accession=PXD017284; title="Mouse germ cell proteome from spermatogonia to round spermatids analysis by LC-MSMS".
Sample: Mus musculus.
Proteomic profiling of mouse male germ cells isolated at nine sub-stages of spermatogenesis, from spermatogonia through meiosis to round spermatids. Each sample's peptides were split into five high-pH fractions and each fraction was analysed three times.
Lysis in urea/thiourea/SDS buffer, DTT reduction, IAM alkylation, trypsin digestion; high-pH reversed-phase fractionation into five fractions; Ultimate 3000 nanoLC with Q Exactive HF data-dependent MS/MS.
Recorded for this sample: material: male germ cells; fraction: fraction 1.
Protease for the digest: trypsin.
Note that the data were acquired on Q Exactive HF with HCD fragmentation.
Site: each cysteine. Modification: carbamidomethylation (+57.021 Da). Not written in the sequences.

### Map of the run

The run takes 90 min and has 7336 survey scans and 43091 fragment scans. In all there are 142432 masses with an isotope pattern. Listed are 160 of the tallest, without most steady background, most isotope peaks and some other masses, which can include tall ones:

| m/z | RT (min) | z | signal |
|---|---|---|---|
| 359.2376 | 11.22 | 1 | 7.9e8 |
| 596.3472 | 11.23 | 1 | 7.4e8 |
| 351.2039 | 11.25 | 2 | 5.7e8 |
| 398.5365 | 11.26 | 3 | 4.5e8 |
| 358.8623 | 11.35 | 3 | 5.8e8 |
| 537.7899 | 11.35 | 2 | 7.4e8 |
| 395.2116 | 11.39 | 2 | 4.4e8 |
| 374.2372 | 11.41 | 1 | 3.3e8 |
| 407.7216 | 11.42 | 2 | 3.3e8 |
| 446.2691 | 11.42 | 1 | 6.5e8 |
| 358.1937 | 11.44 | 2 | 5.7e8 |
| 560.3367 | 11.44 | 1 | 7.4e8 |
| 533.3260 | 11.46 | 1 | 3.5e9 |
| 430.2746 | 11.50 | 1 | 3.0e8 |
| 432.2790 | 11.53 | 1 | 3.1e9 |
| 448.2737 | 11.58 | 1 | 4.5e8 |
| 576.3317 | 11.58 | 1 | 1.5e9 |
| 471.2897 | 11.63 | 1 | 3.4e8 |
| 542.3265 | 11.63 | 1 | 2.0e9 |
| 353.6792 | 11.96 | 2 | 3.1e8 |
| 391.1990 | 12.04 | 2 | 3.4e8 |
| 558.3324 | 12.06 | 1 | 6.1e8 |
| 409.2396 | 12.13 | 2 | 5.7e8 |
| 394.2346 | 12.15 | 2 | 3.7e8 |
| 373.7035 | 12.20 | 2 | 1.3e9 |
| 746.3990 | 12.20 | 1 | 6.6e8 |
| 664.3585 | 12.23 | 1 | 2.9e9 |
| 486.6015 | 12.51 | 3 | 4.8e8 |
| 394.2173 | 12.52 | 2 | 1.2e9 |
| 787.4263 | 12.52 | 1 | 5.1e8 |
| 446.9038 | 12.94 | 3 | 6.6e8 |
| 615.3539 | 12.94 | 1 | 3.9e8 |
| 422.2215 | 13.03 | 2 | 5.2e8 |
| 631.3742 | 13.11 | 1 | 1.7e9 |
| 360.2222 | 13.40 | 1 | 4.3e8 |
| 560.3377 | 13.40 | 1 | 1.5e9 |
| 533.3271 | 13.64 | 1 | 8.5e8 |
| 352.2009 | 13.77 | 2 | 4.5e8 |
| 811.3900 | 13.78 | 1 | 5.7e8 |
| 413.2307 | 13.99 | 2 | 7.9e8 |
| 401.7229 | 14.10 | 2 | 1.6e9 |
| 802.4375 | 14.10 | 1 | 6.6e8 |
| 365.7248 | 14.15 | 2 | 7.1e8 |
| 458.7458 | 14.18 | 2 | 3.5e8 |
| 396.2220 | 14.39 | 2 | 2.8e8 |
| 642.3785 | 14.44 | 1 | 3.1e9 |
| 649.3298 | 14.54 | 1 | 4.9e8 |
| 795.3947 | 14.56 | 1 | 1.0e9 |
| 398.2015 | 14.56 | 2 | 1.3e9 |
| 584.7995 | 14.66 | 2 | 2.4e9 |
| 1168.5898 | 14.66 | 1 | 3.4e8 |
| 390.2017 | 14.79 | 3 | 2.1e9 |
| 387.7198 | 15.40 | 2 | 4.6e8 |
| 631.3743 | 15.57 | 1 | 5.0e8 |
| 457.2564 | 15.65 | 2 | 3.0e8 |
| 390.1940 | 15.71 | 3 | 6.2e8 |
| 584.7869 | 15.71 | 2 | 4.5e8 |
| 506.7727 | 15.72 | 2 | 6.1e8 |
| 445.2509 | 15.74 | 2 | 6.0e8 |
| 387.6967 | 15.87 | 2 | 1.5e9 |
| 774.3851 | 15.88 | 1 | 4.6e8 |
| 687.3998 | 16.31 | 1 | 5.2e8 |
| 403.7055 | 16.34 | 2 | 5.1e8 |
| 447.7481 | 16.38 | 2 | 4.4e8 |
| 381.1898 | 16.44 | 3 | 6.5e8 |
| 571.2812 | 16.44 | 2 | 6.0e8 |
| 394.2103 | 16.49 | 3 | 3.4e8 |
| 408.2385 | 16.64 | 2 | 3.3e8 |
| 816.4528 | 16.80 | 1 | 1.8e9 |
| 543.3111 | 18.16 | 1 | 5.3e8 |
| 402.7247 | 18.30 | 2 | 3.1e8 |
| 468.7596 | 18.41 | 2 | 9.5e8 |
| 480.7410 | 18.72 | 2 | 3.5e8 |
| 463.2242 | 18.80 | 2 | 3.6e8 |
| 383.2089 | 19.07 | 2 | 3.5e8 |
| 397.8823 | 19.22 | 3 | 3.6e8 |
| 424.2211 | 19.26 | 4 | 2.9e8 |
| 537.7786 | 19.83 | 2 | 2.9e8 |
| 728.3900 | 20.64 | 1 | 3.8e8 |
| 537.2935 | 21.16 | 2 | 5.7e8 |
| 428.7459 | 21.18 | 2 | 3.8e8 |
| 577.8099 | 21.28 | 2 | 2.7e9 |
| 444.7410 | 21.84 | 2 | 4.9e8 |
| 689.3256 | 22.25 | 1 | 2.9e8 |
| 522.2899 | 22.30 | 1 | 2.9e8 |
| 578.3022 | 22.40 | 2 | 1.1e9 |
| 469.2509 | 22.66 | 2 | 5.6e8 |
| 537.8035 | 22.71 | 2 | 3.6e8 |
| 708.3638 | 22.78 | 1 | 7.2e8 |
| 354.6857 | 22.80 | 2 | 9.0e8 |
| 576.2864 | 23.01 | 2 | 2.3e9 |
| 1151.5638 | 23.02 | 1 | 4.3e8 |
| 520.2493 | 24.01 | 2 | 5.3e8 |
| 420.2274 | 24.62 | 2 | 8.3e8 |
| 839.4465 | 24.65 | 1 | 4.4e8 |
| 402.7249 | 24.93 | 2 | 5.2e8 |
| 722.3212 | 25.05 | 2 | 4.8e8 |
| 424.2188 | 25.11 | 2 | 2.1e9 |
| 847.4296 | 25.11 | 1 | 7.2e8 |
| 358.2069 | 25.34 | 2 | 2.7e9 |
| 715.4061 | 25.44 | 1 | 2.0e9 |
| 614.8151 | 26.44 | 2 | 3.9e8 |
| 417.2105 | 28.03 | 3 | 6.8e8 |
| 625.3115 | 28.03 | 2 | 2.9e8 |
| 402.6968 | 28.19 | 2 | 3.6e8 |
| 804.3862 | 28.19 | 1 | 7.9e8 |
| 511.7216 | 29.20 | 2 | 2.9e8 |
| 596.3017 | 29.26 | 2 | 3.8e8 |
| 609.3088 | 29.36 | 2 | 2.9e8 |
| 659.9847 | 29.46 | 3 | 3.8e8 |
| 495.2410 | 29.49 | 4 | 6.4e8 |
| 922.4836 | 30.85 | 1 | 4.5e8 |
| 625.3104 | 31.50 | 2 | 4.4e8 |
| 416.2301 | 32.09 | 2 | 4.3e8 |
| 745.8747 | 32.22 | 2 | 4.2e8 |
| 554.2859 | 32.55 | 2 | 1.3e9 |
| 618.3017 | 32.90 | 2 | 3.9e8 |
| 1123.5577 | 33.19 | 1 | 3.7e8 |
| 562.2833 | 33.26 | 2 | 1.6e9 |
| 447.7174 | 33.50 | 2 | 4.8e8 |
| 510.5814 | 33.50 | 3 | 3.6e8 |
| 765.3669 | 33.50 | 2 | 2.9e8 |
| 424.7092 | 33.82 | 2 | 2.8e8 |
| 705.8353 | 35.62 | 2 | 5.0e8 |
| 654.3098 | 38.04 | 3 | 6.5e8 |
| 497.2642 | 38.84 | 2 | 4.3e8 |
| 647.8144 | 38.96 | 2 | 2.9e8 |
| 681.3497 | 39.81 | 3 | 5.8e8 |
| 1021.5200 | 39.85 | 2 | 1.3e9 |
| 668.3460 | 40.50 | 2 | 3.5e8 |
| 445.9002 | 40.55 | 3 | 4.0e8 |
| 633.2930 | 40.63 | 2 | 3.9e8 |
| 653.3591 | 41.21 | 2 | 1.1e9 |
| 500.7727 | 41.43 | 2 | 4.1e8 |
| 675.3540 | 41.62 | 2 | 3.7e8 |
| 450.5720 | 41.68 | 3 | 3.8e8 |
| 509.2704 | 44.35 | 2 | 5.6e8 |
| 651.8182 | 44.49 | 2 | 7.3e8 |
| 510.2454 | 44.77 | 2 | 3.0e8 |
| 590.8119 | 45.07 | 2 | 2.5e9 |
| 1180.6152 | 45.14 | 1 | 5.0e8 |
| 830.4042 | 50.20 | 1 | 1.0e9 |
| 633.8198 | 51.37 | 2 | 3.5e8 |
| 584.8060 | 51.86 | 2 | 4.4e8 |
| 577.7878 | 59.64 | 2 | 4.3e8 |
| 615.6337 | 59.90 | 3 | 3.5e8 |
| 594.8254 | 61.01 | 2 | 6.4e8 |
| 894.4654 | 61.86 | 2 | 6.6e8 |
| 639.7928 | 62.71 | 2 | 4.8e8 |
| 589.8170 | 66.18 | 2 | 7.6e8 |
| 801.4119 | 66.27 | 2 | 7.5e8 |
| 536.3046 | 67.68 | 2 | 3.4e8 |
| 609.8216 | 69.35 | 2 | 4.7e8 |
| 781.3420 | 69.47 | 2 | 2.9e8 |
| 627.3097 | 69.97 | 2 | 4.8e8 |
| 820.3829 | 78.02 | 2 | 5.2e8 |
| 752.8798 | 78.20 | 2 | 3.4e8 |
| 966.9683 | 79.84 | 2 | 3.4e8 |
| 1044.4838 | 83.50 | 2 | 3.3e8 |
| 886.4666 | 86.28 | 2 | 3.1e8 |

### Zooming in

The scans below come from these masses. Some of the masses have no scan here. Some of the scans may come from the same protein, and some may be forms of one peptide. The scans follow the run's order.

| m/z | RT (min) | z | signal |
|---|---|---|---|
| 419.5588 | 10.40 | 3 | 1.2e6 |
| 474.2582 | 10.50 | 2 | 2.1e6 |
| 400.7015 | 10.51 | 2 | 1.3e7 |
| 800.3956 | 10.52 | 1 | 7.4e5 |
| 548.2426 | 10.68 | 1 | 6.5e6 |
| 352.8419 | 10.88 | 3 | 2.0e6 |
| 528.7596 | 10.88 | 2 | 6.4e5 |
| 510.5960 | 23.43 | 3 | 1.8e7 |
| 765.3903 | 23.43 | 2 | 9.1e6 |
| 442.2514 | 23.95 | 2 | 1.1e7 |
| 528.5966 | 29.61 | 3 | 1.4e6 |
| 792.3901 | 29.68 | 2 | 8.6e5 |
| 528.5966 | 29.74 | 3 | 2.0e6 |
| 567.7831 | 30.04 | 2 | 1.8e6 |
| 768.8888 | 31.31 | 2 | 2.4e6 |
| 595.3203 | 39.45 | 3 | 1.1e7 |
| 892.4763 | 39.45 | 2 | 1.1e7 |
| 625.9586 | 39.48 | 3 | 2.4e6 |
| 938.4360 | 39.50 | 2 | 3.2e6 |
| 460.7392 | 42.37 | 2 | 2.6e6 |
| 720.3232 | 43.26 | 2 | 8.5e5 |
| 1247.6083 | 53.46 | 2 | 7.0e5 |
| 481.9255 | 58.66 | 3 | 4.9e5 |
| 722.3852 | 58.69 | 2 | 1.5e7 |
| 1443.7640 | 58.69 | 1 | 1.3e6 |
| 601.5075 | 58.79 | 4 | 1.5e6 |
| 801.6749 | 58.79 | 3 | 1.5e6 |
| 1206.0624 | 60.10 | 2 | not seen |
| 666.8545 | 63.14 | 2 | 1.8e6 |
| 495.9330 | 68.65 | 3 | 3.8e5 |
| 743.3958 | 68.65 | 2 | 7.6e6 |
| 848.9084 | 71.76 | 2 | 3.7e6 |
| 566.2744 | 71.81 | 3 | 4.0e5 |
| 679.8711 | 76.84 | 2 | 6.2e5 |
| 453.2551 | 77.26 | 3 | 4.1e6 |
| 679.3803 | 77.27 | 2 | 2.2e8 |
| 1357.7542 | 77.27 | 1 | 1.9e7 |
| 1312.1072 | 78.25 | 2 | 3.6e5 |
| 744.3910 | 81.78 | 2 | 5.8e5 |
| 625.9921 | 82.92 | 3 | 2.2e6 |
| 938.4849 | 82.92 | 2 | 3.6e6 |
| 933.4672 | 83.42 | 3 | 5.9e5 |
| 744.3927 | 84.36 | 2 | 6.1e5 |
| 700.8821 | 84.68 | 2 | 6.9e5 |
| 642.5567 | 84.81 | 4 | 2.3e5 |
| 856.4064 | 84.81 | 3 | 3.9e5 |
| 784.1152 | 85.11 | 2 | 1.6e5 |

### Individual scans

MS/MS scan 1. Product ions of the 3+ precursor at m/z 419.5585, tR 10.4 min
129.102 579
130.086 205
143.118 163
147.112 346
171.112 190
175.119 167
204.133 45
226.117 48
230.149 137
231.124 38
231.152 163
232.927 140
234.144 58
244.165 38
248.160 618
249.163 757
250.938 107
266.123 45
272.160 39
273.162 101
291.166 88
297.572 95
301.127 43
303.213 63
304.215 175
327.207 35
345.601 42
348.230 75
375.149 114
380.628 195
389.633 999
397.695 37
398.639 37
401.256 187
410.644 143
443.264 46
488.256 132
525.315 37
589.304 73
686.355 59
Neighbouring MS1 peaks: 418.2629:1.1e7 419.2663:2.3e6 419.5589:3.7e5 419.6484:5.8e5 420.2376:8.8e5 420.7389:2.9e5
Top hit: KKGEQPTGQQR
Probability correct: 0.99
Source protein: Papillary Renal Cell carcinoma (Translocation-associated) (Prcc, Q9EQC8)
Fragment matches: 175.119 y1 | 488.256 y4 | 589.304 y5 | 686.355 y6 | 129.102 b2++ | 443.264 b4

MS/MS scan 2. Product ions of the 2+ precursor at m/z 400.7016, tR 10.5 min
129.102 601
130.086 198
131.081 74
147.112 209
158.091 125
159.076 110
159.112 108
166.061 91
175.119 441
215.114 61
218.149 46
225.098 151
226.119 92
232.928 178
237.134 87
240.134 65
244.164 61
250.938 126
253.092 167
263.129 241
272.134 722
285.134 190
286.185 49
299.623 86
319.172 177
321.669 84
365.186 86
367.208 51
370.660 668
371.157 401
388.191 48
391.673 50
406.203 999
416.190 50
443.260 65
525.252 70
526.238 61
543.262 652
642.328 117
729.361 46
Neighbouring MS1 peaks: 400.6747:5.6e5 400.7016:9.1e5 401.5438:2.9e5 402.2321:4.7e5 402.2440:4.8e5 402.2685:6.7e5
Top hit: ASVHSSGR
Probability correct: 0.99
Source protein: FACT complex subunit SPT16 (Supt16h, Q920B9)
Fragment matches: 175.119 y1 | 319.172 y3 | 406.203 y4 | 543.262 y5 | 272.134 y5++ | 642.328 y6 | 321.669 y6++ | 729.361 y7 | 365.186 y7++ | 159.076 b2 | 285.134 b6++ | 158.091 y1-NH3 | 215.114 y2-NH3 | 388.191 y4-H2O | 525.252 y5-H2O | 526.238 y5-NH3 | 263.129 y5-H2O++ | 240.134 b3-H2O | 131.081 a2 | 225.098 int(HS) | 237.134 int(VH)

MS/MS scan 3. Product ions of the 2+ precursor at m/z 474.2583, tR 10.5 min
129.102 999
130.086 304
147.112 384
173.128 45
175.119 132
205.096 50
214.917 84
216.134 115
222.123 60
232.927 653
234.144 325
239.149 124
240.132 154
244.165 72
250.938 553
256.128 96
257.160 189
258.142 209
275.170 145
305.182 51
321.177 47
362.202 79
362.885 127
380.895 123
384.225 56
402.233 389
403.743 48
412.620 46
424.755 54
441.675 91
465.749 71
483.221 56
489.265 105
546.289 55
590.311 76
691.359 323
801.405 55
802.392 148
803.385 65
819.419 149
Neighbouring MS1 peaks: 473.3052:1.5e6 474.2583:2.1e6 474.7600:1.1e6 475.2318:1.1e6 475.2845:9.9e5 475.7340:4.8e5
Top hit: KQTTSPASK
Probability correct: 0.99
Source protein: Nucleolar transcription factor 1 (Ubtf, P25976)
Fragment matches: 147.112 y1 | 234.144 y2 | 305.182 y3 | 402.233 y4 | 489.265 y5 | 590.311 y6 | 691.359 y7 | 819.419 y8 | 257.160 b2 | 546.289 b5 | 801.405 b8 | 129.102 y1-H2O | 130.086 y1-NH3 | 216.134 y2-H2O | 384.225 y4-H2O | 802.392 y8-NH3 | 239.149 b2-H2O | 240.132 b2-NH3 | 465.749 precursor-NH3++ | 256.128 int(SPA)

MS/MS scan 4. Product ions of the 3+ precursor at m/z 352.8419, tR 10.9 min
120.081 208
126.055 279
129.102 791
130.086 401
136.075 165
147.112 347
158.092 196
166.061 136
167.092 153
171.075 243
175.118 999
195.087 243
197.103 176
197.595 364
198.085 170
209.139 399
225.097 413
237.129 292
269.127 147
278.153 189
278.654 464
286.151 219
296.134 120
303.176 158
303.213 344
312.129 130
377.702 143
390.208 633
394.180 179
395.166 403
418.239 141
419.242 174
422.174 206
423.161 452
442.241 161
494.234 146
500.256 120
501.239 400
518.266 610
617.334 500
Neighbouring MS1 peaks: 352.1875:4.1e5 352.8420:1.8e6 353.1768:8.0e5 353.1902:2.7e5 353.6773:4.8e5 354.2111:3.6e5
Top hit: QSSHVQSQR
Probability correct: 0.99
Source protein: Stomatin (Stom, P54116)
Fragment matches: 175.118 y1 | 303.176 y2 | 390.208 y3 | 518.266 y4 | 617.334 y5 | 377.702 y6++ | 158.092 y1-NH3 | 286.151 y2-NH3 | 500.256 y4-H2O | 501.239 y4-NH3 | 198.085 b2-H2O | 422.174 b4-H2O | 423.161 b4-NH3 | 197.103 int(SH-CO) | 225.097 int(SH) | 312.129 int(SSH)

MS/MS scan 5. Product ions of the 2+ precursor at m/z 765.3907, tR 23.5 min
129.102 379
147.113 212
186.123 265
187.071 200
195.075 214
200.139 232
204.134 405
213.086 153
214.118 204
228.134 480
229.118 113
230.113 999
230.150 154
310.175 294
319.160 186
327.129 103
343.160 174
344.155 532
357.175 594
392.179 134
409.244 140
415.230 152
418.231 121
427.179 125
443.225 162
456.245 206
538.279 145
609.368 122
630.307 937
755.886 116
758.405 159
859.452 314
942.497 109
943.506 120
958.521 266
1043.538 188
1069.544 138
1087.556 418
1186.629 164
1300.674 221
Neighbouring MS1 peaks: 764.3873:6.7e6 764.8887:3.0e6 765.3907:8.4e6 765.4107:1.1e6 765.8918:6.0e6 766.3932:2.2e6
Top hit: TQNVEVTKPDVDGK
Probability correct: 0.99
Source protein: CD2-associated protein (Cd2ap, Q9JLQ0)
Fragment matches: 147.113 y1 | 204.134 y2 | 319.160 y3 | 418.231 y4 | 630.307 y6 | 758.405 y7 | 859.452 y8 | 958.521 y9 | 1087.556 y10 | 1186.629 y11 | 1300.674 y12 | 230.113 b2 | 344.155 b3 | 443.225 b4 | 129.102 y1-H2O | 186.123 y2-H2O | 1069.544 y10-H2O | 213.086 b2-NH3 | 327.129 b3-NH3 | 415.230 a4 | 214.118 int(NV) | 229.118 int(VE) | 230.150 int(TK) | 343.160 int(NVE) | 427.179 int(PDVD)

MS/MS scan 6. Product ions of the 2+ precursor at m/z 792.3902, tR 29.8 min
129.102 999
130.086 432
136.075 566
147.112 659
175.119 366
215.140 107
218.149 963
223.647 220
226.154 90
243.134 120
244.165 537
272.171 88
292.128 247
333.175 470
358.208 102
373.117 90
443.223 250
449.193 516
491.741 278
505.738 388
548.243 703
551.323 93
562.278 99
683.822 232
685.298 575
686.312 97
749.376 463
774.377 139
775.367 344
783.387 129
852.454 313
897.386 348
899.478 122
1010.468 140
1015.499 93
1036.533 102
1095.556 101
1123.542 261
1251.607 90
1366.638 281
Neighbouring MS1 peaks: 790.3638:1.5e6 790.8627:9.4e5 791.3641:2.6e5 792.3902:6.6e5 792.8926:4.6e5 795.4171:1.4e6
Top hit: FREDHPDLIQN[+0.9840]AK
Probability correct: 0.99
Source protein: Nucleolar transcription factor 1 (Ubtf, P25976)
Fragment matches: 147.112 y1 | 218.149 y2 | 333.175 y3 | 899.478 y8 | 1036.533 y9 | 548.243 b4 | 685.298 b5 | 897.386 b7 | 449.193 b7++ | 1010.468 b8 | 505.738 b8++ | 1123.542 b9 | 562.278 b9++ | 1251.607 b10 | 1366.638 b11 | 683.822 b11++ | 129.102 y1-H2O | 130.086 y1-NH3 | 443.223 y4-H2O | 1095.556 a9 | 783.387 precursor-H2O++

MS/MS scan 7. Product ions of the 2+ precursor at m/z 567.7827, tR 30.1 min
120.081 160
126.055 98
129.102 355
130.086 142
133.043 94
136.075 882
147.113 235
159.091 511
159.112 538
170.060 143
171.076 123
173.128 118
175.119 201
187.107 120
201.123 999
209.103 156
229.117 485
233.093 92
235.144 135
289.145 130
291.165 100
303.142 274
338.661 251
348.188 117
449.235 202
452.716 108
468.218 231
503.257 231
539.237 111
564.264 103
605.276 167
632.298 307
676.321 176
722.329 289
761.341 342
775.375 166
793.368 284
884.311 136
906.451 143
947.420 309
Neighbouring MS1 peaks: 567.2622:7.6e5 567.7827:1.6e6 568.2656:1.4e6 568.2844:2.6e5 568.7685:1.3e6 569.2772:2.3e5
Top hit: DILASADTGSGK
Probability correct: 0.99
Source protein: Probable ATP-dependent RNA helicase DDX59 (Ddx59, Q9DBN9)
Fragment matches: 147.113 y1 | 291.165 y3 | 348.188 y4 | 449.235 y5 | 564.264 y6 | 722.329 y8 | 793.368 y9 | 906.451 y10 | 229.117 b2 | 129.102 y1-H2O | 130.086 y1-NH3 | 187.107 y2-NH3 | 201.123 a2

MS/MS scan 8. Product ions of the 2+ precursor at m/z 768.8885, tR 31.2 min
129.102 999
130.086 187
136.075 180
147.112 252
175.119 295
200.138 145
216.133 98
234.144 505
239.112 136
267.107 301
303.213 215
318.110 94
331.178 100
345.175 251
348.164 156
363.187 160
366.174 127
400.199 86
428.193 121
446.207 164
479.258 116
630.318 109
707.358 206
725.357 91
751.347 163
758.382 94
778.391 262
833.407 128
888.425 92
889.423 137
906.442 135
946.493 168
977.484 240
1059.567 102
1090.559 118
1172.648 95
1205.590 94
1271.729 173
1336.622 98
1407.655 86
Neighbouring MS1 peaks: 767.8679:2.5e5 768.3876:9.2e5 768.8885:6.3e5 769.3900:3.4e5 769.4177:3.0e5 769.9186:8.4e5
Top hit: none found
Part of the spectrum fits: HEVLLISAEQDKR/2 at m/z 769.42, with 175.119 y1 | 267.107 b2 | 303.213 y2 | 366.174 b3 | 479.258 b4 | 833.407 y7 | 946.493 y8 | 1271.729 y11

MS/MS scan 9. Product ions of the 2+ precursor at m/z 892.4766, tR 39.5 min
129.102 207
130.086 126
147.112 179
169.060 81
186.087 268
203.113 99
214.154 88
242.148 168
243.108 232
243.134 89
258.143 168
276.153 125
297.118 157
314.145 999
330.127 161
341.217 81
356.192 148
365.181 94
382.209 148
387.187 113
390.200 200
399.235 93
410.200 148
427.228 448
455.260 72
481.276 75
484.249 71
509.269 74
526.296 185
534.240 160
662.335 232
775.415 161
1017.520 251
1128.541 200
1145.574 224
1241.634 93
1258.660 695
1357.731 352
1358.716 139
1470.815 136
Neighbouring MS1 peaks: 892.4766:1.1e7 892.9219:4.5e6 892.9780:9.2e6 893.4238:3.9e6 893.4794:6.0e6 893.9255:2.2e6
Top hit: ANQLVLQNQLKEEEK
Probability correct: 0.99
Source protein: BRCA1-associated protein (Brap, Q99MP8)
Fragment matches: 147.112 y1 | 276.153 y2 | 534.240 y4 | 662.335 y5 | 775.415 y6 | 1017.520 y8 | 509.269 y8++ | 1145.574 y9 | 1258.660 y10 | 1357.731 y11 | 1470.815 y12 | 186.087 b2 | 314.145 b3 | 427.228 b4 | 526.296 b5 | 129.102 y1-H2O | 130.086 y1-NH3 | 258.143 y2-H2O | 387.187 y3-H2O | 1128.541 y9-NH3 | 1241.634 y10-NH3 | 169.060 b2-NH3 | 297.118 b3-NH3 | 410.200 b4-NH3 | 399.235 a4 | 214.154 int(QL-CO) | 242.148 int(QL) | 243.108 int(NQ) | 341.217 int(QLV) | 356.192 int(NQL) | 455.260 int(NQLV) | 484.249 int(LQNQ)

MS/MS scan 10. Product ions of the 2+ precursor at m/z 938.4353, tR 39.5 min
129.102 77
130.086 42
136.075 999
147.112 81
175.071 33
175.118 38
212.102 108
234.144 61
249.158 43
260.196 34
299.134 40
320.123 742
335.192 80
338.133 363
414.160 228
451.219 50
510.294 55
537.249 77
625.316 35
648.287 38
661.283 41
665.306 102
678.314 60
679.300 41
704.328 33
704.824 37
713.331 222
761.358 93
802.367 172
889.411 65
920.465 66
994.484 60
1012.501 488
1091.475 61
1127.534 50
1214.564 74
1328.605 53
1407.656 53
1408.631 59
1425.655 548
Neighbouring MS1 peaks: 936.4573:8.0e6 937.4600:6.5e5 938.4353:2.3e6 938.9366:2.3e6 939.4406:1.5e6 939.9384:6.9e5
Top hit: SSYLPNSDPLHQSDTSK
Probability correct: 0.99
Source protein: Ankyrin repeat domain-containing protein 17 (Ankrd17, Q99NH0)
Fragment matches: 147.112 y1 | 234.144 y2 | 335.192 y3 | 537.249 y5 | 665.306 y6 | 802.367 y7 | 1012.501 y9 | 1127.534 y10 | 1214.564 y11 | 1328.605 y12 | 1425.655 y13 | 713.331 y13++ | 175.071 b2 | 338.133 b3 | 451.219 b4 | 129.102 y1-H2O | 130.086 y1-NH3 | 648.287 y6-NH3 | 994.484 y9-H2O | 1407.656 y13-H2O | 704.328 y13-H2O++ | 761.358 y14-NH3++ | 320.123 b3-H2O | 1408.631 b13-H2O | 704.824 b13-H2O++ | 212.102 int(PN) | 299.134 int(PNS) | 414.160 int(PNSD) | 678.314 int(PLHQSD) | 136.075 imm. Y

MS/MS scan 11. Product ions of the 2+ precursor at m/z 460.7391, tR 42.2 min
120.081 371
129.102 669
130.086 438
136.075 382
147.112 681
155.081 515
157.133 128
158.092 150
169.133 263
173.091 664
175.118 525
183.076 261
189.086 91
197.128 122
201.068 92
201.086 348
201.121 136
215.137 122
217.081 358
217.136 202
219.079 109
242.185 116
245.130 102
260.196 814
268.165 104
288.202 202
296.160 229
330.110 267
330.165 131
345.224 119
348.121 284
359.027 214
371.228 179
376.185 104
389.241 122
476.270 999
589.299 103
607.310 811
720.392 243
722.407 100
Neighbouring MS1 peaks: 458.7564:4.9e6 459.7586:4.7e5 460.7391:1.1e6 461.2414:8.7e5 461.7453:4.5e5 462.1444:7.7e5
Top hit: EALMSELK
Probability correct: 0.99
Source protein: Mast/stem cell growth factor receptor Kit (Kit, P05532) (or a close relative)
Fragment matches: 147.112 y1 | 260.196 y2 | 389.241 y3 | 476.270 y4 | 607.310 y5 | 720.392 y6 | 201.086 b2 | 129.102 y1-H2O | 130.086 y1-NH3 | 242.185 y2-H2O | 371.228 y3-H2O | 589.299 y5-H2O | 183.076 b2-H2O | 296.160 b3-H2O | 173.091 a2 | 189.086 int(SE-CO) | 201.068 int(MS-H2O) | 217.081 int(SE) | 217.136 int(LM-CO) | 219.079 int(MS) | 245.130 int(LM) | 330.110 int(MSE-H2O) | 330.165 int(SEL) | 348.121 int(MSE)

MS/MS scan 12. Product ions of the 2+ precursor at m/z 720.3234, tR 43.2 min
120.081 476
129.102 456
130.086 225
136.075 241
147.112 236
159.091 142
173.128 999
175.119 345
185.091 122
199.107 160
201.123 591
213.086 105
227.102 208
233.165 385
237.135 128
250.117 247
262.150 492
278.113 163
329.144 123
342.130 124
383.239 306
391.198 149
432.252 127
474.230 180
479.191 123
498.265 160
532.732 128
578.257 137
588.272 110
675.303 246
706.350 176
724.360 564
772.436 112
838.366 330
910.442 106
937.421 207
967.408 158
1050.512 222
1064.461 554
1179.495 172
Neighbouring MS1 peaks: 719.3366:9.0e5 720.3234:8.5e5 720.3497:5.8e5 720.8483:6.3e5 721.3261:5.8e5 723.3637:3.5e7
Top hit: LFDPEYSNPDSR
Probability correct: 0.99
Source protein: SANT and BTB domain regulator of class switch recombination (Sanbr, Q68FF0)
Fragment matches: 175.119 y1 | 262.150 y2 | 474.230 y4 | 588.272 y5 | 675.303 y6 | 838.366 y7 | 967.408 y8 | 1064.461 y9 | 532.732 y9++ | 1179.495 y10 | 233.165 a2 | 342.130 int(DPE) | 120.081 imm. F | 136.075 imm. Y

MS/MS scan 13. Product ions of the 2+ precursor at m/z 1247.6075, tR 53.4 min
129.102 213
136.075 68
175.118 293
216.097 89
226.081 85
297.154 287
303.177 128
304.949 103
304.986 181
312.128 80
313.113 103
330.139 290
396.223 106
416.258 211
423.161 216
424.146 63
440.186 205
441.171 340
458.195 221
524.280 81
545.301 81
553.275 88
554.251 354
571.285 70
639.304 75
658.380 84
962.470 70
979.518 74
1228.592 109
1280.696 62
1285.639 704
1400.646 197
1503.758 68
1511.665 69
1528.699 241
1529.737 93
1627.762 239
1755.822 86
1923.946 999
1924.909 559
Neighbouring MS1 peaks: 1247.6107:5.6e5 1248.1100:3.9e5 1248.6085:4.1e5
Top hit: QNSQLPAQVQN[+0.9840]GPSQEELEIQR
Probability correct: 0.99
Source protein: Protein enabled homolog (Enah, Q03173)
Fragment matches: 175.118 y1 | 303.177 y2 | 416.258 y3 | 545.301 y4 | 658.380 y5 | 1228.592 y10 | 1285.639 y11 | 1400.646 y12 | 1528.699 y13 | 1627.762 y14 | 1755.822 y15 | 1923.946 y17 | 962.470 y17++ | 330.139 b3 | 458.195 b4 | 571.285 b5 | 1511.665 y13-NH3 | 226.081 b2-NH3 | 312.128 b3-H2O | 313.113 b3-NH3 | 440.186 b4-H2O | 441.171 b4-NH3 | 553.275 b5-H2O | 554.251 b5-NH3 | 216.097 int(SQ) | 297.154 int(PAQ) | 396.223 int(PAQV) | 524.280 int(PAQVQ) | 639.304 int(PAQVQN[+0.9840])

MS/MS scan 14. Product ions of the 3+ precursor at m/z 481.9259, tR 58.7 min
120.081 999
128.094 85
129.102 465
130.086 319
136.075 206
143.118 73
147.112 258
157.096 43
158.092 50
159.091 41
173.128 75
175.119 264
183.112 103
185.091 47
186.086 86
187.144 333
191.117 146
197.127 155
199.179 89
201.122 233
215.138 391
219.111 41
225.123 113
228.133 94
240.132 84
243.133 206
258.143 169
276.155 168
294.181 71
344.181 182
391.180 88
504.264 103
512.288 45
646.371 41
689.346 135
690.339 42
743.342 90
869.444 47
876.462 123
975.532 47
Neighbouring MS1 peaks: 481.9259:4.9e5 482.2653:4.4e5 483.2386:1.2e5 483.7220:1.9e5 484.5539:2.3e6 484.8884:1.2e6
Top hit: TIEIQAVNALDEK
Probability correct: 0.99
Source protein: Leucine zipper transcription factor-like protein 1 (Lztfl1, Q9JHQ5)
Fragment matches: 147.112 y1 | 276.155 y2 | 391.180 y3 | 504.264 y4 | 689.346 y6 | 215.138 b2 | 344.181 b3 | 129.102 y1-H2O | 130.086 y1-NH3 | 258.143 y2-H2O | 197.127 b2-H2O | 187.144 a2

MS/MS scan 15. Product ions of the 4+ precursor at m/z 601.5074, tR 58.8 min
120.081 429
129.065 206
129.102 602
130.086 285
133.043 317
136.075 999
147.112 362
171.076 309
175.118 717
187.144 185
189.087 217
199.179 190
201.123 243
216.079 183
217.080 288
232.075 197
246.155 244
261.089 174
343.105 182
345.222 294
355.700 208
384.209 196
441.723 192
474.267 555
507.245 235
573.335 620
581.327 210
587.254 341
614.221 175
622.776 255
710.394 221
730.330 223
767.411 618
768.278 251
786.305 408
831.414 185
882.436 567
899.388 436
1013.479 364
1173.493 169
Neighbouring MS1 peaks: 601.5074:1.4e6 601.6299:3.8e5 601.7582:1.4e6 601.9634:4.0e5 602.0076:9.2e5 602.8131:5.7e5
Top hit: TDEMHTALMEACMDGHVEVAR
Probability correct: 0.99
Source protein: Ankyrin repeat domain-containing protein 17 (Ankrd17, Q99NH0)
Fragment matches: 175.118 y1 | 246.155 y2 | 345.222 y3 | 474.267 y4 | 573.335 y5 | 710.394 y6 | 355.700 y6++ | 767.411 y7 | 384.209 y7++ | 882.436 y8 | 441.723 y8++ | 1013.479 y9 | 507.245 y9++ | 1173.493 y10 | 587.254 y10++ | 622.776 y11++ | 217.080 b2 | 614.221 b5 | 786.305 b7 | 899.388 b8 | 189.087 a2 | 232.075 int(AC) | 261.089 int(EM) | 133.043 imm. C(cam)

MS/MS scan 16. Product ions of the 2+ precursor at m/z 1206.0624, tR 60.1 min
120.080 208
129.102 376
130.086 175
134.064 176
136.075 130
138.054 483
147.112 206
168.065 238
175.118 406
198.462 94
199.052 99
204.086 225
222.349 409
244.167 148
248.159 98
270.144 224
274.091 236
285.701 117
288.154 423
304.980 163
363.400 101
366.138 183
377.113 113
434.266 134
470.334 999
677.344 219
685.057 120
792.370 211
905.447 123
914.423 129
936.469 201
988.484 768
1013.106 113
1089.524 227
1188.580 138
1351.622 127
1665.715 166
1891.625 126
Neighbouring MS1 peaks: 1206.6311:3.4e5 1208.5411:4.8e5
Top hit: SSLLDTQGDFQETPVDQDTVSK via the M+1 peak
Probability correct: 0.90
Source protein: SANT and BTB domain regulator of class switch recombination (Sanbr, Q68FF0)
Fragment matches: 147.112 y1 | 677.344 y6 | 792.370 y7 | 988.484 y9 | 288.154 b3 | 129.102 y1-H2O | 130.086 y1-NH3 | 270.144 b3-H2O | 120.080 imm. F

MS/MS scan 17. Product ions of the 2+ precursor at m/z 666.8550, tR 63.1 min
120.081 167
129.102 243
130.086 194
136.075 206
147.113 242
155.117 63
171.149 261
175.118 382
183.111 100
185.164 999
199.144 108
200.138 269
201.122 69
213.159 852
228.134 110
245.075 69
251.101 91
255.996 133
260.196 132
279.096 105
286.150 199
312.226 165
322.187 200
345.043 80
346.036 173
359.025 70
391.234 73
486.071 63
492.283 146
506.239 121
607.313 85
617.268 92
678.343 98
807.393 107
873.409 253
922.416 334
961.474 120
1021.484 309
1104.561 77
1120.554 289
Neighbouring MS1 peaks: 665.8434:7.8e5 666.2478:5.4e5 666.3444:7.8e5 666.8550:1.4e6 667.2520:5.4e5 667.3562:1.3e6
Top hit: IVVVDEADTMLK
Probability correct: 0.99
Source protein: Probable ATP-dependent RNA helicase DDX59 (Ddx59, Q9DBN9)
Fragment matches: 147.113 y1 | 260.196 y2 | 391.234 y3 | 492.283 y4 | 607.313 y5 | 678.343 y6 | 807.393 y7 | 922.416 y8 | 1021.484 y9 | 1120.554 y10 | 213.159 b2 | 312.226 b3 | 129.102 y1-H2O | 130.086 y1-NH3 | 185.164 a2 | 171.149 int(VV-CO) | 199.144 int(VV) | 245.075 int(DE)

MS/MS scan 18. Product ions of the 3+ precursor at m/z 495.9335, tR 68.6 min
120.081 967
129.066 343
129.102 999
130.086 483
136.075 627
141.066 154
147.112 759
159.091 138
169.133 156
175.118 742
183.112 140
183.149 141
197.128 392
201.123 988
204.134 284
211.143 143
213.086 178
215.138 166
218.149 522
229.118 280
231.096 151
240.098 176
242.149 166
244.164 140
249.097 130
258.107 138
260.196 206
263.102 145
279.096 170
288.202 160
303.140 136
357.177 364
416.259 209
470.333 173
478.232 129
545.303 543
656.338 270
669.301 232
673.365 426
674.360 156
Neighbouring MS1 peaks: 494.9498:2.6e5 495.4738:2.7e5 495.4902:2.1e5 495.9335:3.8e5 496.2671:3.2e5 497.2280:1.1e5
Top hit: DLQITEIQEQLR
Probability correct: 0.99
Source protein: BRCA1-associated protein (Brap, Q99MP8)
Fragment matches: 175.118 y1 | 288.202 y2 | 416.259 y3 | 545.303 y4 | 673.365 y5 | 229.118 b2 | 357.177 b3 | 656.338 y5-NH3 | 201.123 a2

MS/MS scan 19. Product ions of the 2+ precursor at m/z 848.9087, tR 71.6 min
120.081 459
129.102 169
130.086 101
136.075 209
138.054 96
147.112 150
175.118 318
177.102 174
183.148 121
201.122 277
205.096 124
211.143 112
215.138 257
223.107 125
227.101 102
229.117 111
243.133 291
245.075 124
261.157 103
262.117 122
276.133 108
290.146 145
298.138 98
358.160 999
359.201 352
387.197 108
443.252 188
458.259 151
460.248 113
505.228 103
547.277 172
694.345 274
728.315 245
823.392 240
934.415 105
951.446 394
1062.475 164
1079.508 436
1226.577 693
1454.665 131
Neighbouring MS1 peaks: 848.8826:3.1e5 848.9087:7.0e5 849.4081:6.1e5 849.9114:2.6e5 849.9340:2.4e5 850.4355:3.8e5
Top hit: LEDIFQQEFSTPSR
Probability correct: 0.99
Source protein: Sentrin-specific protease 3 (Senp3, Q9EP97)
Fragment matches: 175.118 y1 | 359.201 y3 | 460.248 y4 | 547.277 y5 | 694.345 y6 | 823.392 y7 | 951.446 y8 | 1079.508 y9 | 1226.577 y10 | 1454.665 y12 | 243.133 b2 | 358.160 b3 | 934.415 y8-NH3 | 1062.475 y9-NH3 | 215.138 a2 | 201.122 int(DI-CO) | 229.117 int(DI) | 245.075 int(ED) | 261.157 int(IF) | 276.133 int(FQ) | 505.228 int(EDIF) | 120.081 imm. F

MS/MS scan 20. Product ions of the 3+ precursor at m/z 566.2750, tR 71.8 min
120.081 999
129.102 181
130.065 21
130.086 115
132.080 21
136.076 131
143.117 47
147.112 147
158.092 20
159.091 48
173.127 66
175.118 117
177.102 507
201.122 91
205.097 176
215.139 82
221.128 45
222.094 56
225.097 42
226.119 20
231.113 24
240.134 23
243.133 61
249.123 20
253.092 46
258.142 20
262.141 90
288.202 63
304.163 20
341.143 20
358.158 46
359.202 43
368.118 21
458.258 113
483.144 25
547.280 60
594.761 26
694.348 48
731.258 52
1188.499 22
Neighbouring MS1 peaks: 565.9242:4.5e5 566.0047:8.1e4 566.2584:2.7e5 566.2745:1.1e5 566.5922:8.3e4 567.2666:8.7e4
The same neutral mass as scan 19, in a different charge state and at about the same time. Recurring here: that scan's b2, b3, y1, y3, y5 and y6.
Top hit: LEDIFQQEFSTPSR
Probability correct: 0.90
Source protein: Sentrin-specific protease 3 (Senp3, Q9EP97)
Fragment matches: 175.118 y1 | 359.202 y3 | 547.280 y5 | 694.348 y6 | 243.133 b2 | 358.158 b3 | 158.092 y1-NH3 | 215.139 a2 | 120.081 imm. F

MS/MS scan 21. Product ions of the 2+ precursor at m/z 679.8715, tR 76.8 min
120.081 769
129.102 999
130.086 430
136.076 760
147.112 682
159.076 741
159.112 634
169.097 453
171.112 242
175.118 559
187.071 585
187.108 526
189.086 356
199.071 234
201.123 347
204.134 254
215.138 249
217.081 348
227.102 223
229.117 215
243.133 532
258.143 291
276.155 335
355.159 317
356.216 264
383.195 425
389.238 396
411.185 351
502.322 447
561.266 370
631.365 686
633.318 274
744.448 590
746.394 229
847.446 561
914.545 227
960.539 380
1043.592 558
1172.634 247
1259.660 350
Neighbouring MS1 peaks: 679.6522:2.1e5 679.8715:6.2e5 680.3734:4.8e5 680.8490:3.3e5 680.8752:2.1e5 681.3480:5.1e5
Top hit: VSEQ[+0.9840]GLIEILEK
Probability correct: 0.99
Source protein: Programmed cell death protein 5 (Pdcd5, P56812)
Fragment matches: 147.112 y1 | 276.155 y2 | 389.238 y3 | 502.322 y4 | 631.365 y5 | 744.448 y6 | 914.545 y8 | 1043.592 y9 | 1172.634 y10 | 1259.660 y11 | 187.108 b2 | 129.102 y1-H2O | 130.086 y1-NH3 | 258.143 y2-H2O | 169.097 b2-H2O | 159.112 a2 | 356.216 int(LIE)

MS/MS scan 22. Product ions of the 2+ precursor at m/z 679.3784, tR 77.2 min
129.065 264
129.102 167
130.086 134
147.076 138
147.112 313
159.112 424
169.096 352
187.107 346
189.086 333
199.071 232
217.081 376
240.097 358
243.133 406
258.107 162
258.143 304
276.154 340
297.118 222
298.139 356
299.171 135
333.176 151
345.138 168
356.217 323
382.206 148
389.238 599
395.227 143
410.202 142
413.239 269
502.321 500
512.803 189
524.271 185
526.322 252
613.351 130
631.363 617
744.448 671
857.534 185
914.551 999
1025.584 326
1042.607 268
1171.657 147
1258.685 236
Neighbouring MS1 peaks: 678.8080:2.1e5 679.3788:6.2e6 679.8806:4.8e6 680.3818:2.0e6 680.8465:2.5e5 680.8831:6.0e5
Relative to scan 21, the neutral mass is about 0.99 Da lighter. Shared peaks include that scan's b2, y1, y2, y3, y4, y5, y6 and y8. Moved by the same mass: scan 21's y9 to 1042.607, y10 to 1171.657, y11 to 1258.685.
Top hit: VSEQGLIEILEK
Probability correct: 0.99
Source protein: Programmed cell death protein 5 (Pdcd5, P56812)
Fragment matches: 147.112 y1 | 276.154 y2 | 389.238 y3 | 502.321 y4 | 631.363 y5 | 744.448 y6 | 857.534 y7 | 914.551 y8 | 1042.607 y9 | 1171.657 y10 | 1258.685 y11 | 187.107 b2 | 129.102 y1-H2O | 130.086 y1-NH3 | 258.143 y2-H2O | 613.351 y5-H2O | 1025.584 y9-NH3 | 512.803 y9-H2O++ | 169.096 b2-H2O | 298.139 b3-H2O | 159.112 a2 | 189.086 int(SE-CO) | 199.071 int(SE-H2O) | 217.081 int(SE) | 240.097 int(EQ-H2O) | 243.133 int(IE) | 258.107 int(EQ) | 299.171 int(QGL) | 345.138 int(SEQ) | 356.217 int(LIE) | 413.239 int(GLIE)

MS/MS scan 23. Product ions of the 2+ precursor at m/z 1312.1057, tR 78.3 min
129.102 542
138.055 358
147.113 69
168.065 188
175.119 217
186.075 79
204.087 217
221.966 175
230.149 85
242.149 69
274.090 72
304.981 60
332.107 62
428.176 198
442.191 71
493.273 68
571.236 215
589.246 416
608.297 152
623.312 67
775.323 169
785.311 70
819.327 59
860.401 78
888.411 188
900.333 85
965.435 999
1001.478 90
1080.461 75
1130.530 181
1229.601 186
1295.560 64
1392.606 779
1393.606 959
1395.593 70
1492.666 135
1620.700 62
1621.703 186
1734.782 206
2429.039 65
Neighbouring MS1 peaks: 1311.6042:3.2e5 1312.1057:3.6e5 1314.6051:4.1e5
Top hit: DDTKEWLIEVPGSADPMEDQFAK via the M+2 peak
Probability correct: 0.99
Source protein: Ribosome biogenesis regulatory protein homolog (Rrs1, Q9CYH6)
Fragment matches: 147.113 y1 | 493.273 y4 | 608.297 y5 | 965.435 y8 | 1080.461 y9 | 1295.560 y12 | 1392.606 y13 | 1620.700 y15 | 332.107 b3 | 589.246 b5 | 775.323 b6 | 888.411 b7 | 1001.478 b8 | 1130.530 b9 | 1229.601 b10 | 129.102 y1-H2O | 442.191 b4-H2O | 571.236 b5-H2O | 230.149 int(TK) | 428.176 int(PGSAD) | 1393.606 y13 13C | 1621.703 y15 13C

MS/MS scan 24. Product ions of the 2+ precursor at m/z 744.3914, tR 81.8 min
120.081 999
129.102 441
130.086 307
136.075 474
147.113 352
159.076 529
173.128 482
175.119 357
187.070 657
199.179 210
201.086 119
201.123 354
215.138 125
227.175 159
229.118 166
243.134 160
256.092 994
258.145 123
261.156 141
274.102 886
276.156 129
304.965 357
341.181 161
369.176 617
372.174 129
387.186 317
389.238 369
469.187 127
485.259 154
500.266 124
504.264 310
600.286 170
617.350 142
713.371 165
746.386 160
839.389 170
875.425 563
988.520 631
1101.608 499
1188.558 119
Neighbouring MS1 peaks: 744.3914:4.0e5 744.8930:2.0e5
Top hit: N[+0.9840]ASILLEELDLEK
Probability correct: 0.98
Source protein: Ankyrin repeat domain-containing protein 17 (Ankrd17, Q99NH0)
Fragment matches: 147.113 y1 | 276.156 y2 | 389.238 y3 | 504.264 y4 | 617.350 y5 | 746.386 y6 | 875.425 y7 | 988.520 y8 | 1101.608 y9 | 187.070 b2 | 274.102 b3 | 387.186 b4 | 500.266 b5 | 129.102 y1-H2O | 130.086 y1-NH3 | 258.145 y2-H2O | 256.092 b3-H2O | 369.176 b4-H2O | 159.076 a2 | 173.128 int(SI-CO) | 199.179 int(IL-CO) | 201.123 int(SI) | 215.138 int(LE-CO) | 227.175 int(IL) | 229.118 int(LD) | 243.134 int(LE) | 372.174 int(LEE) | 485.259 int(LLEE)

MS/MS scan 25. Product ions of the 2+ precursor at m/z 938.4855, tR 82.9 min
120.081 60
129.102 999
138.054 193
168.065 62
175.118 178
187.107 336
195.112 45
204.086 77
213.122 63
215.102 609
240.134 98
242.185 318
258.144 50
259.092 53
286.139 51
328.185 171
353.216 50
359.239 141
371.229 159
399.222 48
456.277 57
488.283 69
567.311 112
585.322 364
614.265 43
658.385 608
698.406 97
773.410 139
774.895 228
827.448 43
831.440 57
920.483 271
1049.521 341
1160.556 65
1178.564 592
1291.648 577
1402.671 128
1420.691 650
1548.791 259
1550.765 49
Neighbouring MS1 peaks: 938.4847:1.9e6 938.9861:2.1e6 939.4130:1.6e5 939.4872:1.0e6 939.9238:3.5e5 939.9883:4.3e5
Top hit: DVIKEIEEFDGLEALR
Probability correct: 0.99
Source protein: Ran GTPase-activating protein 1 (Rangap1, P46061)
Fragment matches: 175.118 y1 | 359.239 y3 | 488.283 y4 | 658.385 y6 | 773.410 y7 | 920.483 y8 | 1049.521 y9 | 1178.564 y10 | 1291.648 y11 | 1420.691 y12 | 1548.791 y13 | 774.895 y13++ | 831.440 y14++ | 215.102 b2 | 328.185 b3 | 456.277 b4 | 585.322 b5 | 698.406 b6 | 827.448 b7 | 1160.556 y10-H2O | 1402.671 y12-H2O | 567.311 b5-H2O | 187.107 a2 | 240.134 int(KE-H2O) | 242.185 int(IK) | 258.144 int(KE) | 259.092 int(EE) | 286.139 int(DGL) | 353.216 int(IKE-H2O) | 371.229 int(IKE) | 120.081 imm. F

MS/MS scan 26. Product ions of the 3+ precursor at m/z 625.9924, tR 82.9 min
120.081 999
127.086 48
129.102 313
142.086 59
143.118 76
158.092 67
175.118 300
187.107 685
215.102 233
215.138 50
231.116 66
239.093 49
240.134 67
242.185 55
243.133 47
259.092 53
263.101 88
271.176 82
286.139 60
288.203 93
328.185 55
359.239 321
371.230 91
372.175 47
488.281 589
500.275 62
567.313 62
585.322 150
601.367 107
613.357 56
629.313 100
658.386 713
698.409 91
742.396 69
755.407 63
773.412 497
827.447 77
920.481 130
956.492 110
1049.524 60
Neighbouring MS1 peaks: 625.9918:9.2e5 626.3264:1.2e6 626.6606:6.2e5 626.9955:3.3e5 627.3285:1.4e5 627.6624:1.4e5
The same neutral mass as scan 25, in a different charge state and at about the same time. Shared peaks include scan 25's b7, y1, y3, y4, y6, y7, y8 and y9.
Top hit: DVIKEIEEFDGLEALR
Probability correct: 0.99
Source protein: Ran GTPase-activating protein 1 (Rangap1, P46061)
Fragment matches: 175.118 y1 | 288.203 y2 | 359.239 y3 | 488.281 y4 | 601.367 y5 | 658.386 y6 | 773.412 y7 | 920.481 y8 | 1049.524 y9 | 215.102 b2 | 328.185 b3 | 585.322 b5 | 698.409 b6 | 827.447 b7 | 956.492 b8 | 158.092 y1-NH3 | 271.176 y2-NH3 | 755.407 y7-H2O | 567.313 b5-H2O | 187.107 a2 | 215.138 int(EI-CO) | 242.185 int(IK) | 243.133 int(EI) | 259.092 int(EE) | 263.101 int(FD) | 286.139 int(DGL) | 371.230 int(IKE) | 372.175 int(EIE) | 120.081 imm. F

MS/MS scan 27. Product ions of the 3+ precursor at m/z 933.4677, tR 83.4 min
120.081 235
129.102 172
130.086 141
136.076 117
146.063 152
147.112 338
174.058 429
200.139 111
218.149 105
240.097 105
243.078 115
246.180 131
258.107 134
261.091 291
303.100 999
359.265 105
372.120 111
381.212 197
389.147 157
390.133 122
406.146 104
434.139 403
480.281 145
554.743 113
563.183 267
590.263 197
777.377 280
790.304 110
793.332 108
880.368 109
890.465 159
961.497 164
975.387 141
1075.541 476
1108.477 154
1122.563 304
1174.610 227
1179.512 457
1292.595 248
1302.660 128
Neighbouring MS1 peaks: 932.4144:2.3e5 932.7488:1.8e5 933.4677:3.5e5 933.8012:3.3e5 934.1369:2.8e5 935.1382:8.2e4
Top hit: KGEDEYASIDAIVVSVGVDEEIVYAK
Probability correct: 0.90
Source protein: FACT complex subunit SPT16 (Supt16h, Q920B9)
Fragment matches: 147.112 y1 | 218.149 y2 | 381.212 y3 | 480.281 y4 | 1122.563 y10 | 793.332 b7 | 880.368 b8 | 1108.477 b10 | 554.743 b10++ | 1179.512 b11 | 590.263 b11++ | 1292.595 b12 | 129.102 y1-H2O | 130.086 y1-NH3 | 200.139 y2-H2O | 136.076 imm. Y

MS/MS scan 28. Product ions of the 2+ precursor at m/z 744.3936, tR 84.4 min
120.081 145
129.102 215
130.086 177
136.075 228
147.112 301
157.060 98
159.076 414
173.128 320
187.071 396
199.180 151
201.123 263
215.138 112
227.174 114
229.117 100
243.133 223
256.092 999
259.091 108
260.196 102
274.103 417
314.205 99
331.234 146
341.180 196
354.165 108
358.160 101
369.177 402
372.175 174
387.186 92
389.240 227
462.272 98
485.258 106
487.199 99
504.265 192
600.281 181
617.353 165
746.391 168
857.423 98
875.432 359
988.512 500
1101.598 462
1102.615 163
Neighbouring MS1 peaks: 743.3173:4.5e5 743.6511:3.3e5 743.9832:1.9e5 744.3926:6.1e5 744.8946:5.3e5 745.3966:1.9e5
Same precursor as scan 24, but 3 min later. Shared peaks include scan 24's y1, y3, y4, y5, y6, y7, y8 and y9.
Top hit: N[+0.9840]ASILLEELDLEK
Probability correct: 0.98
Source protein: Ankyrin repeat domain-containing protein 17 (Ankrd17, Q99NH0)
Fragment matches: 147.112 y1 | 389.240 y3 | 504.265 y4 | 617.353 y5 | 746.391 y6 | 875.432 y7 | 988.512 y8 | 1101.598 y9 | 187.071 b2 | 274.103 b3 | 387.186 b4 | 129.102 y1-H2O | 130.086 y1-NH3 | 857.423 y7-H2O | 256.092 b3-H2O | 369.177 b4-H2O | 159.076 a2 | 173.128 int(SI-CO) | 199.180 int(IL-CO) | 201.123 int(SI) | 215.138 int(LE-CO) | 227.174 int(IL) | 229.117 int(LD) | 243.133 int(LE) | 259.091 int(EE) | 314.205 int(SIL) | 354.165 int(LEE-H2O) | 358.160 int(ELD) | 372.175 int(LEE) | 485.258 int(LLEE) | 487.199 int(EELD)

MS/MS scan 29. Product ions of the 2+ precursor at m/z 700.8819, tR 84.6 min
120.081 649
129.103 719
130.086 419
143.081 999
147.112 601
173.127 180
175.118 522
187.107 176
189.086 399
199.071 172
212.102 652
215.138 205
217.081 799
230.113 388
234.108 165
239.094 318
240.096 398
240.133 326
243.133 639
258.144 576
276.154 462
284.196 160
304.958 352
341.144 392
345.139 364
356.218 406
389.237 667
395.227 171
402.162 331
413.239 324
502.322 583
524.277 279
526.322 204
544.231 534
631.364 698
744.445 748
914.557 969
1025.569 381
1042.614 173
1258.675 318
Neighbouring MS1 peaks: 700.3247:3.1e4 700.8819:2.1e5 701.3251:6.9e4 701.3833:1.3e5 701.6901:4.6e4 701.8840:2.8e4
Relative to scan 22, this peptide measures about 43.01 Da heavier. Recurring here: scan 22's y2, y3, y4, y5, y6, y8, y9 and y11. Shifted by that mass: that scan's b2 to 230.113.
Top hit: [+43.0058]-VSEQGLIEILEK
Probability correct: 0.90
Source protein: Programmed cell death protein 5 (Pdcd5, P56812)
Fragment matches: 147.112 y1 | 276.154 y2 | 389.237 y3 | 502.322 y4 | 631.364 y5 | 744.445 y6 | 914.557 y8 | 1042.614 y9 | 1258.675 y11 | 143.081 b1 | 230.113 b2 | 544.231 b5 | 129.103 y1-H2O | 130.086 y1-NH3 | 258.144 y2-H2O | 212.102 b2-H2O | 341.144 b3-H2O | 189.086 int(SE-CO) | 199.071 int(SE-H2O) | 215.138 int(IE-CO) | 217.081 int(SE) | 243.133 int(IE) | 284.196 int(GLI) | 345.139 int(SEQ) | 356.218 int(LIE) | 402.162 int(SEQG) | 413.239 int(GLIE)

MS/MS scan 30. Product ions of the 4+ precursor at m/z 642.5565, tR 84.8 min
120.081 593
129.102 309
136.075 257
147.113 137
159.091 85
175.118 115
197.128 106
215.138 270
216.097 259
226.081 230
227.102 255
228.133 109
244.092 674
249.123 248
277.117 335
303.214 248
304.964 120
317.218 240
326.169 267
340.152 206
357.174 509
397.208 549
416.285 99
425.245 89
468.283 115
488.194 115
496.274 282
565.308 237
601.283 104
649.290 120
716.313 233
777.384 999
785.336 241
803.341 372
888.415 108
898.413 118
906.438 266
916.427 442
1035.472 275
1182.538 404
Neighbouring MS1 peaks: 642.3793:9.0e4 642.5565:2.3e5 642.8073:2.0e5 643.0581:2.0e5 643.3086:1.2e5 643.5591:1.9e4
Top hit: KEDDLDSLINEIFEEPDFDRK
Probability correct: 0.99
Source protein: Cilia- and flagella-associated protein 418 (Cfap418, Q3UJP5)
Fragment matches: 147.113 y1 | 303.214 y2 | 565.308 y4 | 777.384 y6 | 906.438 y7 | 1035.472 y8 | 1182.538 y9 | 488.194 b4 | 601.283 b5 | 716.313 b6 | 803.341 b7 | 916.427 b8 | 129.102 y1-H2O | 888.415 y7-H2O | 785.336 b7-H2O | 898.413 b8-H2O | 216.097 int(NE-CO) | 226.081 int(NE-H2O) | 227.102 int(EP) | 228.133 int(IN) | 244.092 int(NE) | 249.123 int(FE-CO) | 277.117 int(FE) | 357.174 int(INE) | 120.081 imm. F

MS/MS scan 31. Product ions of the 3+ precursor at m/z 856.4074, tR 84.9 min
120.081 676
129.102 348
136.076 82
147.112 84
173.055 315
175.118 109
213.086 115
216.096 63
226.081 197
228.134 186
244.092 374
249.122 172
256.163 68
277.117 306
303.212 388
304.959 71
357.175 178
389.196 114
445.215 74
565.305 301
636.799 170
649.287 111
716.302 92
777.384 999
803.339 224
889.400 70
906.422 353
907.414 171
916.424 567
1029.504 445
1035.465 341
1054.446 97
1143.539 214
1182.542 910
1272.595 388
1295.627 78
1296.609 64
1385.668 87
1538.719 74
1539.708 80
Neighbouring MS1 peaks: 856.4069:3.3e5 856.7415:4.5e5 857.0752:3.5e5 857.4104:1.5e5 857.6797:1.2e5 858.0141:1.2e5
The same neutral mass as scan 30, in a different charge state and at about the same time. Recurring here: scan 30's b8, y1, y2, y4, y6, y7, y8 and y9.
Top hit: KEDDLDSLINEIFEEPDFDRK
Probability correct: 0.99
Source protein: Cilia- and flagella-associated protein 418 (Cfap418, Q3UJP5)
Fragment matches: 147.112 y1 | 303.212 y2 | 565.305 y4 | 777.384 y6 | 389.196 y6++ | 906.422 y7 | 1035.465 y8 | 1182.542 y9 | 1295.627 y10 | 1538.719 y12 | 716.302 b6 | 803.339 b7 | 916.424 b8 | 1029.504 b9 | 1143.539 b10 | 1272.595 b11 | 636.799 b11++ | 1385.668 b12 | 129.102 y1-H2O | 889.400 y7-NH3 | 213.086 int(PD) | 216.096 int(NE-CO) | 226.081 int(NE-H2O) | 228.134 int(IN) | 244.092 int(NE) | 249.122 int(FE-CO) | 277.117 int(FE) | 357.175 int(INE) | 120.081 imm. F

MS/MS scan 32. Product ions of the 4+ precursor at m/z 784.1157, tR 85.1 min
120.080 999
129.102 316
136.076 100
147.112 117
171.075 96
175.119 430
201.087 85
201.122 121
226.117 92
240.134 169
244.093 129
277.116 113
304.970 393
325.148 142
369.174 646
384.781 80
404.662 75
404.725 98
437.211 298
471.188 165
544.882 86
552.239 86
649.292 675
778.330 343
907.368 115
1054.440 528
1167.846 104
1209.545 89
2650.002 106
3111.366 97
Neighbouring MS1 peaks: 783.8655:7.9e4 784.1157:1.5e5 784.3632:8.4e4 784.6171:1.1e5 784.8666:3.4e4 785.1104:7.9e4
Top hit: STETFKKEDDLDSLINEIFEEPDFDR via the M+1 peak
Probability correct: 0.90
Source protein: Cilia- and flagella-associated protein 418 (Cfap418, Q3UJP5)
Fragment matches: 175.119 y1 | 437.211 y3 | 552.239 y4 | 649.292 y5 | 325.148 y5++ | 778.330 y6 | 907.368 y7 | 1054.440 y8 | 171.075 b2-H2O | 201.122 int(SL) | 244.093 int(NE) | 277.116 int(FE) | 120.080 imm. F

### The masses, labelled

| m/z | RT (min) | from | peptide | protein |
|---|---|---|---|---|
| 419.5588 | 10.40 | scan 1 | KKGEQPTGQQR | Prcc |
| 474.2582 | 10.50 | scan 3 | KQTTSPASK | Ubtf |
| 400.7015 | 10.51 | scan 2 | ASVHSSGR | Supt16h |
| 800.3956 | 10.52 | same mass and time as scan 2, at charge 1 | ASVHSSGR | Supt16h |
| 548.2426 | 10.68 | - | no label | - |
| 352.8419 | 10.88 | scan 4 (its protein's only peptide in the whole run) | QSSHVQSQR | Stom (rests on one peptide) |
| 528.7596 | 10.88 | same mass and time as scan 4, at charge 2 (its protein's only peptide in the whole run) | QSSHVQSQR | Stom (rests on one peptide) |
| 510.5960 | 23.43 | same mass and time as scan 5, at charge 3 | TQNVEVTKPDVDGK | Cd2ap |
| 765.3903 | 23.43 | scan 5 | TQNVEVTKPDVDGK | Cd2ap |
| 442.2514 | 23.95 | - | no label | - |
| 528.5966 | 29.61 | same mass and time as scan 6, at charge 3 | FREDHPDLIQN[+0.9840]AK | Ubtf |
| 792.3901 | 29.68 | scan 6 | FREDHPDLIQN[+0.9840]AK | Ubtf |
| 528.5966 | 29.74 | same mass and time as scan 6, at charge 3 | FREDHPDLIQN[+0.9840]AK | Ubtf |
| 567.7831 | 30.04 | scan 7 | DILASADTGSGK | Ddx59 |
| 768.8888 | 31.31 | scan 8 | no label | - |
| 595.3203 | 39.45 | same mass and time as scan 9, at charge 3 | ANQLVLQNQLKEEEK | Brap |
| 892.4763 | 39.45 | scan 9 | ANQLVLQNQLKEEEK | Brap |
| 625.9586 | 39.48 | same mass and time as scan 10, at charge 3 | SSYLPNSDPLHQSDTSK | Ankrd17 |
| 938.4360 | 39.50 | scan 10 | SSYLPNSDPLHQSDTSK | Ankrd17 |
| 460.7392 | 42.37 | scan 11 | EALMSELK | Kit (or a close relative) |
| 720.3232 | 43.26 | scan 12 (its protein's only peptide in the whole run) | LFDPEYSNPDSR | Sanbr (rests on one peptide) |
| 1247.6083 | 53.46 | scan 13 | QNSQLPAQVQN[+0.9840]GPSQEELEIQR | Enah |
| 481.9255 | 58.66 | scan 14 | TIEIQAVNALDEK | Lztfl1 |
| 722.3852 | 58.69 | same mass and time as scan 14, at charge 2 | TIEIQAVNALDEK | Lztfl1 |
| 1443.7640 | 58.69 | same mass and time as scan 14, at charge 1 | TIEIQAVNALDEK | Lztfl1 |
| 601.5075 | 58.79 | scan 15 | TDEMHTALMEACMDGHVEVAR | Ankrd17 |
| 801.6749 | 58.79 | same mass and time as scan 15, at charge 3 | TDEMHTALMEACMDGHVEVAR | Ankrd17 |
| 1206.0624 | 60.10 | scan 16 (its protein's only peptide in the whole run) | SSLLDTQGDFQETPVDQDTVSK via the M+1 peak | Sanbr (rests on one peptide) |
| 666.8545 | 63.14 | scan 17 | IVVVDEADTMLK | Ddx59 |
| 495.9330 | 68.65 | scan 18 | DLQITEIQEQLR | Brap |
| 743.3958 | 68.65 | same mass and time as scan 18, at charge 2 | DLQITEIQEQLR | Brap |
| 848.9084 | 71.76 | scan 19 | LEDIFQQEFSTPSR | Senp3 |
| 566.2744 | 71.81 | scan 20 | LEDIFQQEFSTPSR | Senp3 |
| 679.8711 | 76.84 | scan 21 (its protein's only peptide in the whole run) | VSEQ[+0.9840]GLIEILEK | Pdcd5 (rests on one peptide) |
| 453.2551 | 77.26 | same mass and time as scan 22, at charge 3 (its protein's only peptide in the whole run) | VSEQGLIEILEK | Pdcd5 (rests on one peptide) |
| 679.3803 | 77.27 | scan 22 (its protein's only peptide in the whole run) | VSEQGLIEILEK | Pdcd5 (rests on one peptide) |
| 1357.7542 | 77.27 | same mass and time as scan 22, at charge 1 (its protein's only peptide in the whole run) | VSEQGLIEILEK | Pdcd5 (rests on one peptide) |
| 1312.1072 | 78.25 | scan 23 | DDTKEWLIEVPGSADPMEDQFAK via the M+2 peak | Rrs1 |
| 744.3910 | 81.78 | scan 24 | N[+0.9840]ASILLEELDLEK | Ankrd17 |
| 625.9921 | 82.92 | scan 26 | DVIKEIEEFDGLEALR | Rangap1 |
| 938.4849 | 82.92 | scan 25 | DVIKEIEEFDGLEALR | Rangap1 |
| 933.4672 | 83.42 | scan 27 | KGEDEYASIDAIVVSVGVDEEIVYAK | Supt16h |
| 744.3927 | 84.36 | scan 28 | N[+0.9840]ASILLEELDLEK | Ankrd17 |
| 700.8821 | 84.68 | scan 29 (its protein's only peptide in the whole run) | [+43.0058]-VSEQGLIEILEK | Pdcd5 (rests on one peptide) |
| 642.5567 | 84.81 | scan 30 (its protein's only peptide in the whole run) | KEDDLDSLINEIFEEPDFDRK | Cfap418 (rests on one peptide) |
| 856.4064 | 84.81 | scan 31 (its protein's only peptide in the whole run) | KEDDLDSLINEIFEEPDFDRK | Cfap418 (rests on one peptide) |
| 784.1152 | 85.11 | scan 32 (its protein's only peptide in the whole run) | STETFKKEDDLDSLINEIFEEPDFDR via the M+1 peak | Cfap418 (rests on one peptide) |

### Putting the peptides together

- Scans 2 and 27: 2 peptides of FACT complex subunit SPT16 (Supt16h, Q920B9). These scans cover residues 23-48 and 1022-1029 of its 1047 residues.
- Scans 3 and 6: 2 peptides of Nucleolar transcription factor 1 (Ubtf, P25976). These scans cover residues 179-191 and 385-393 of its 765 residues.
- Scans 7 and 17: 2 peptides of Probable ATP-dependent RNA helicase DDX59 (Ddx59, Q9DBN9). These scans cover residues 242-253 and 349-360 of its 619 residues.
- Scans 9 and 18: 2 peptides of BRCA1-associated protein (Brap, Q99MP8). These scans cover residues 498-512 and 522-533 of its 591 residues.
- Scans 10, 15, 24 and 28: 3 peptides of Ankyrin repeat domain-containing protein 17 (Ankrd17, Q99NH0). These scans cover residues 427-447, 1451-1463 and 2283-2299 of its 2603 residues.
- Scans 12 and 16: 2 peptides of SANT and BTB domain regulator of class switch recombination (Sanbr, Q68FF0). These scans cover residues 90-111 and 307-318 of its 718 residues.
- Scans 30, 31 and 32: 2 peptides of Cilia- and flagella-associated protein 418 (Cfap418, Q3UJP5). These scans cover residues 54-80 of its 209 residues.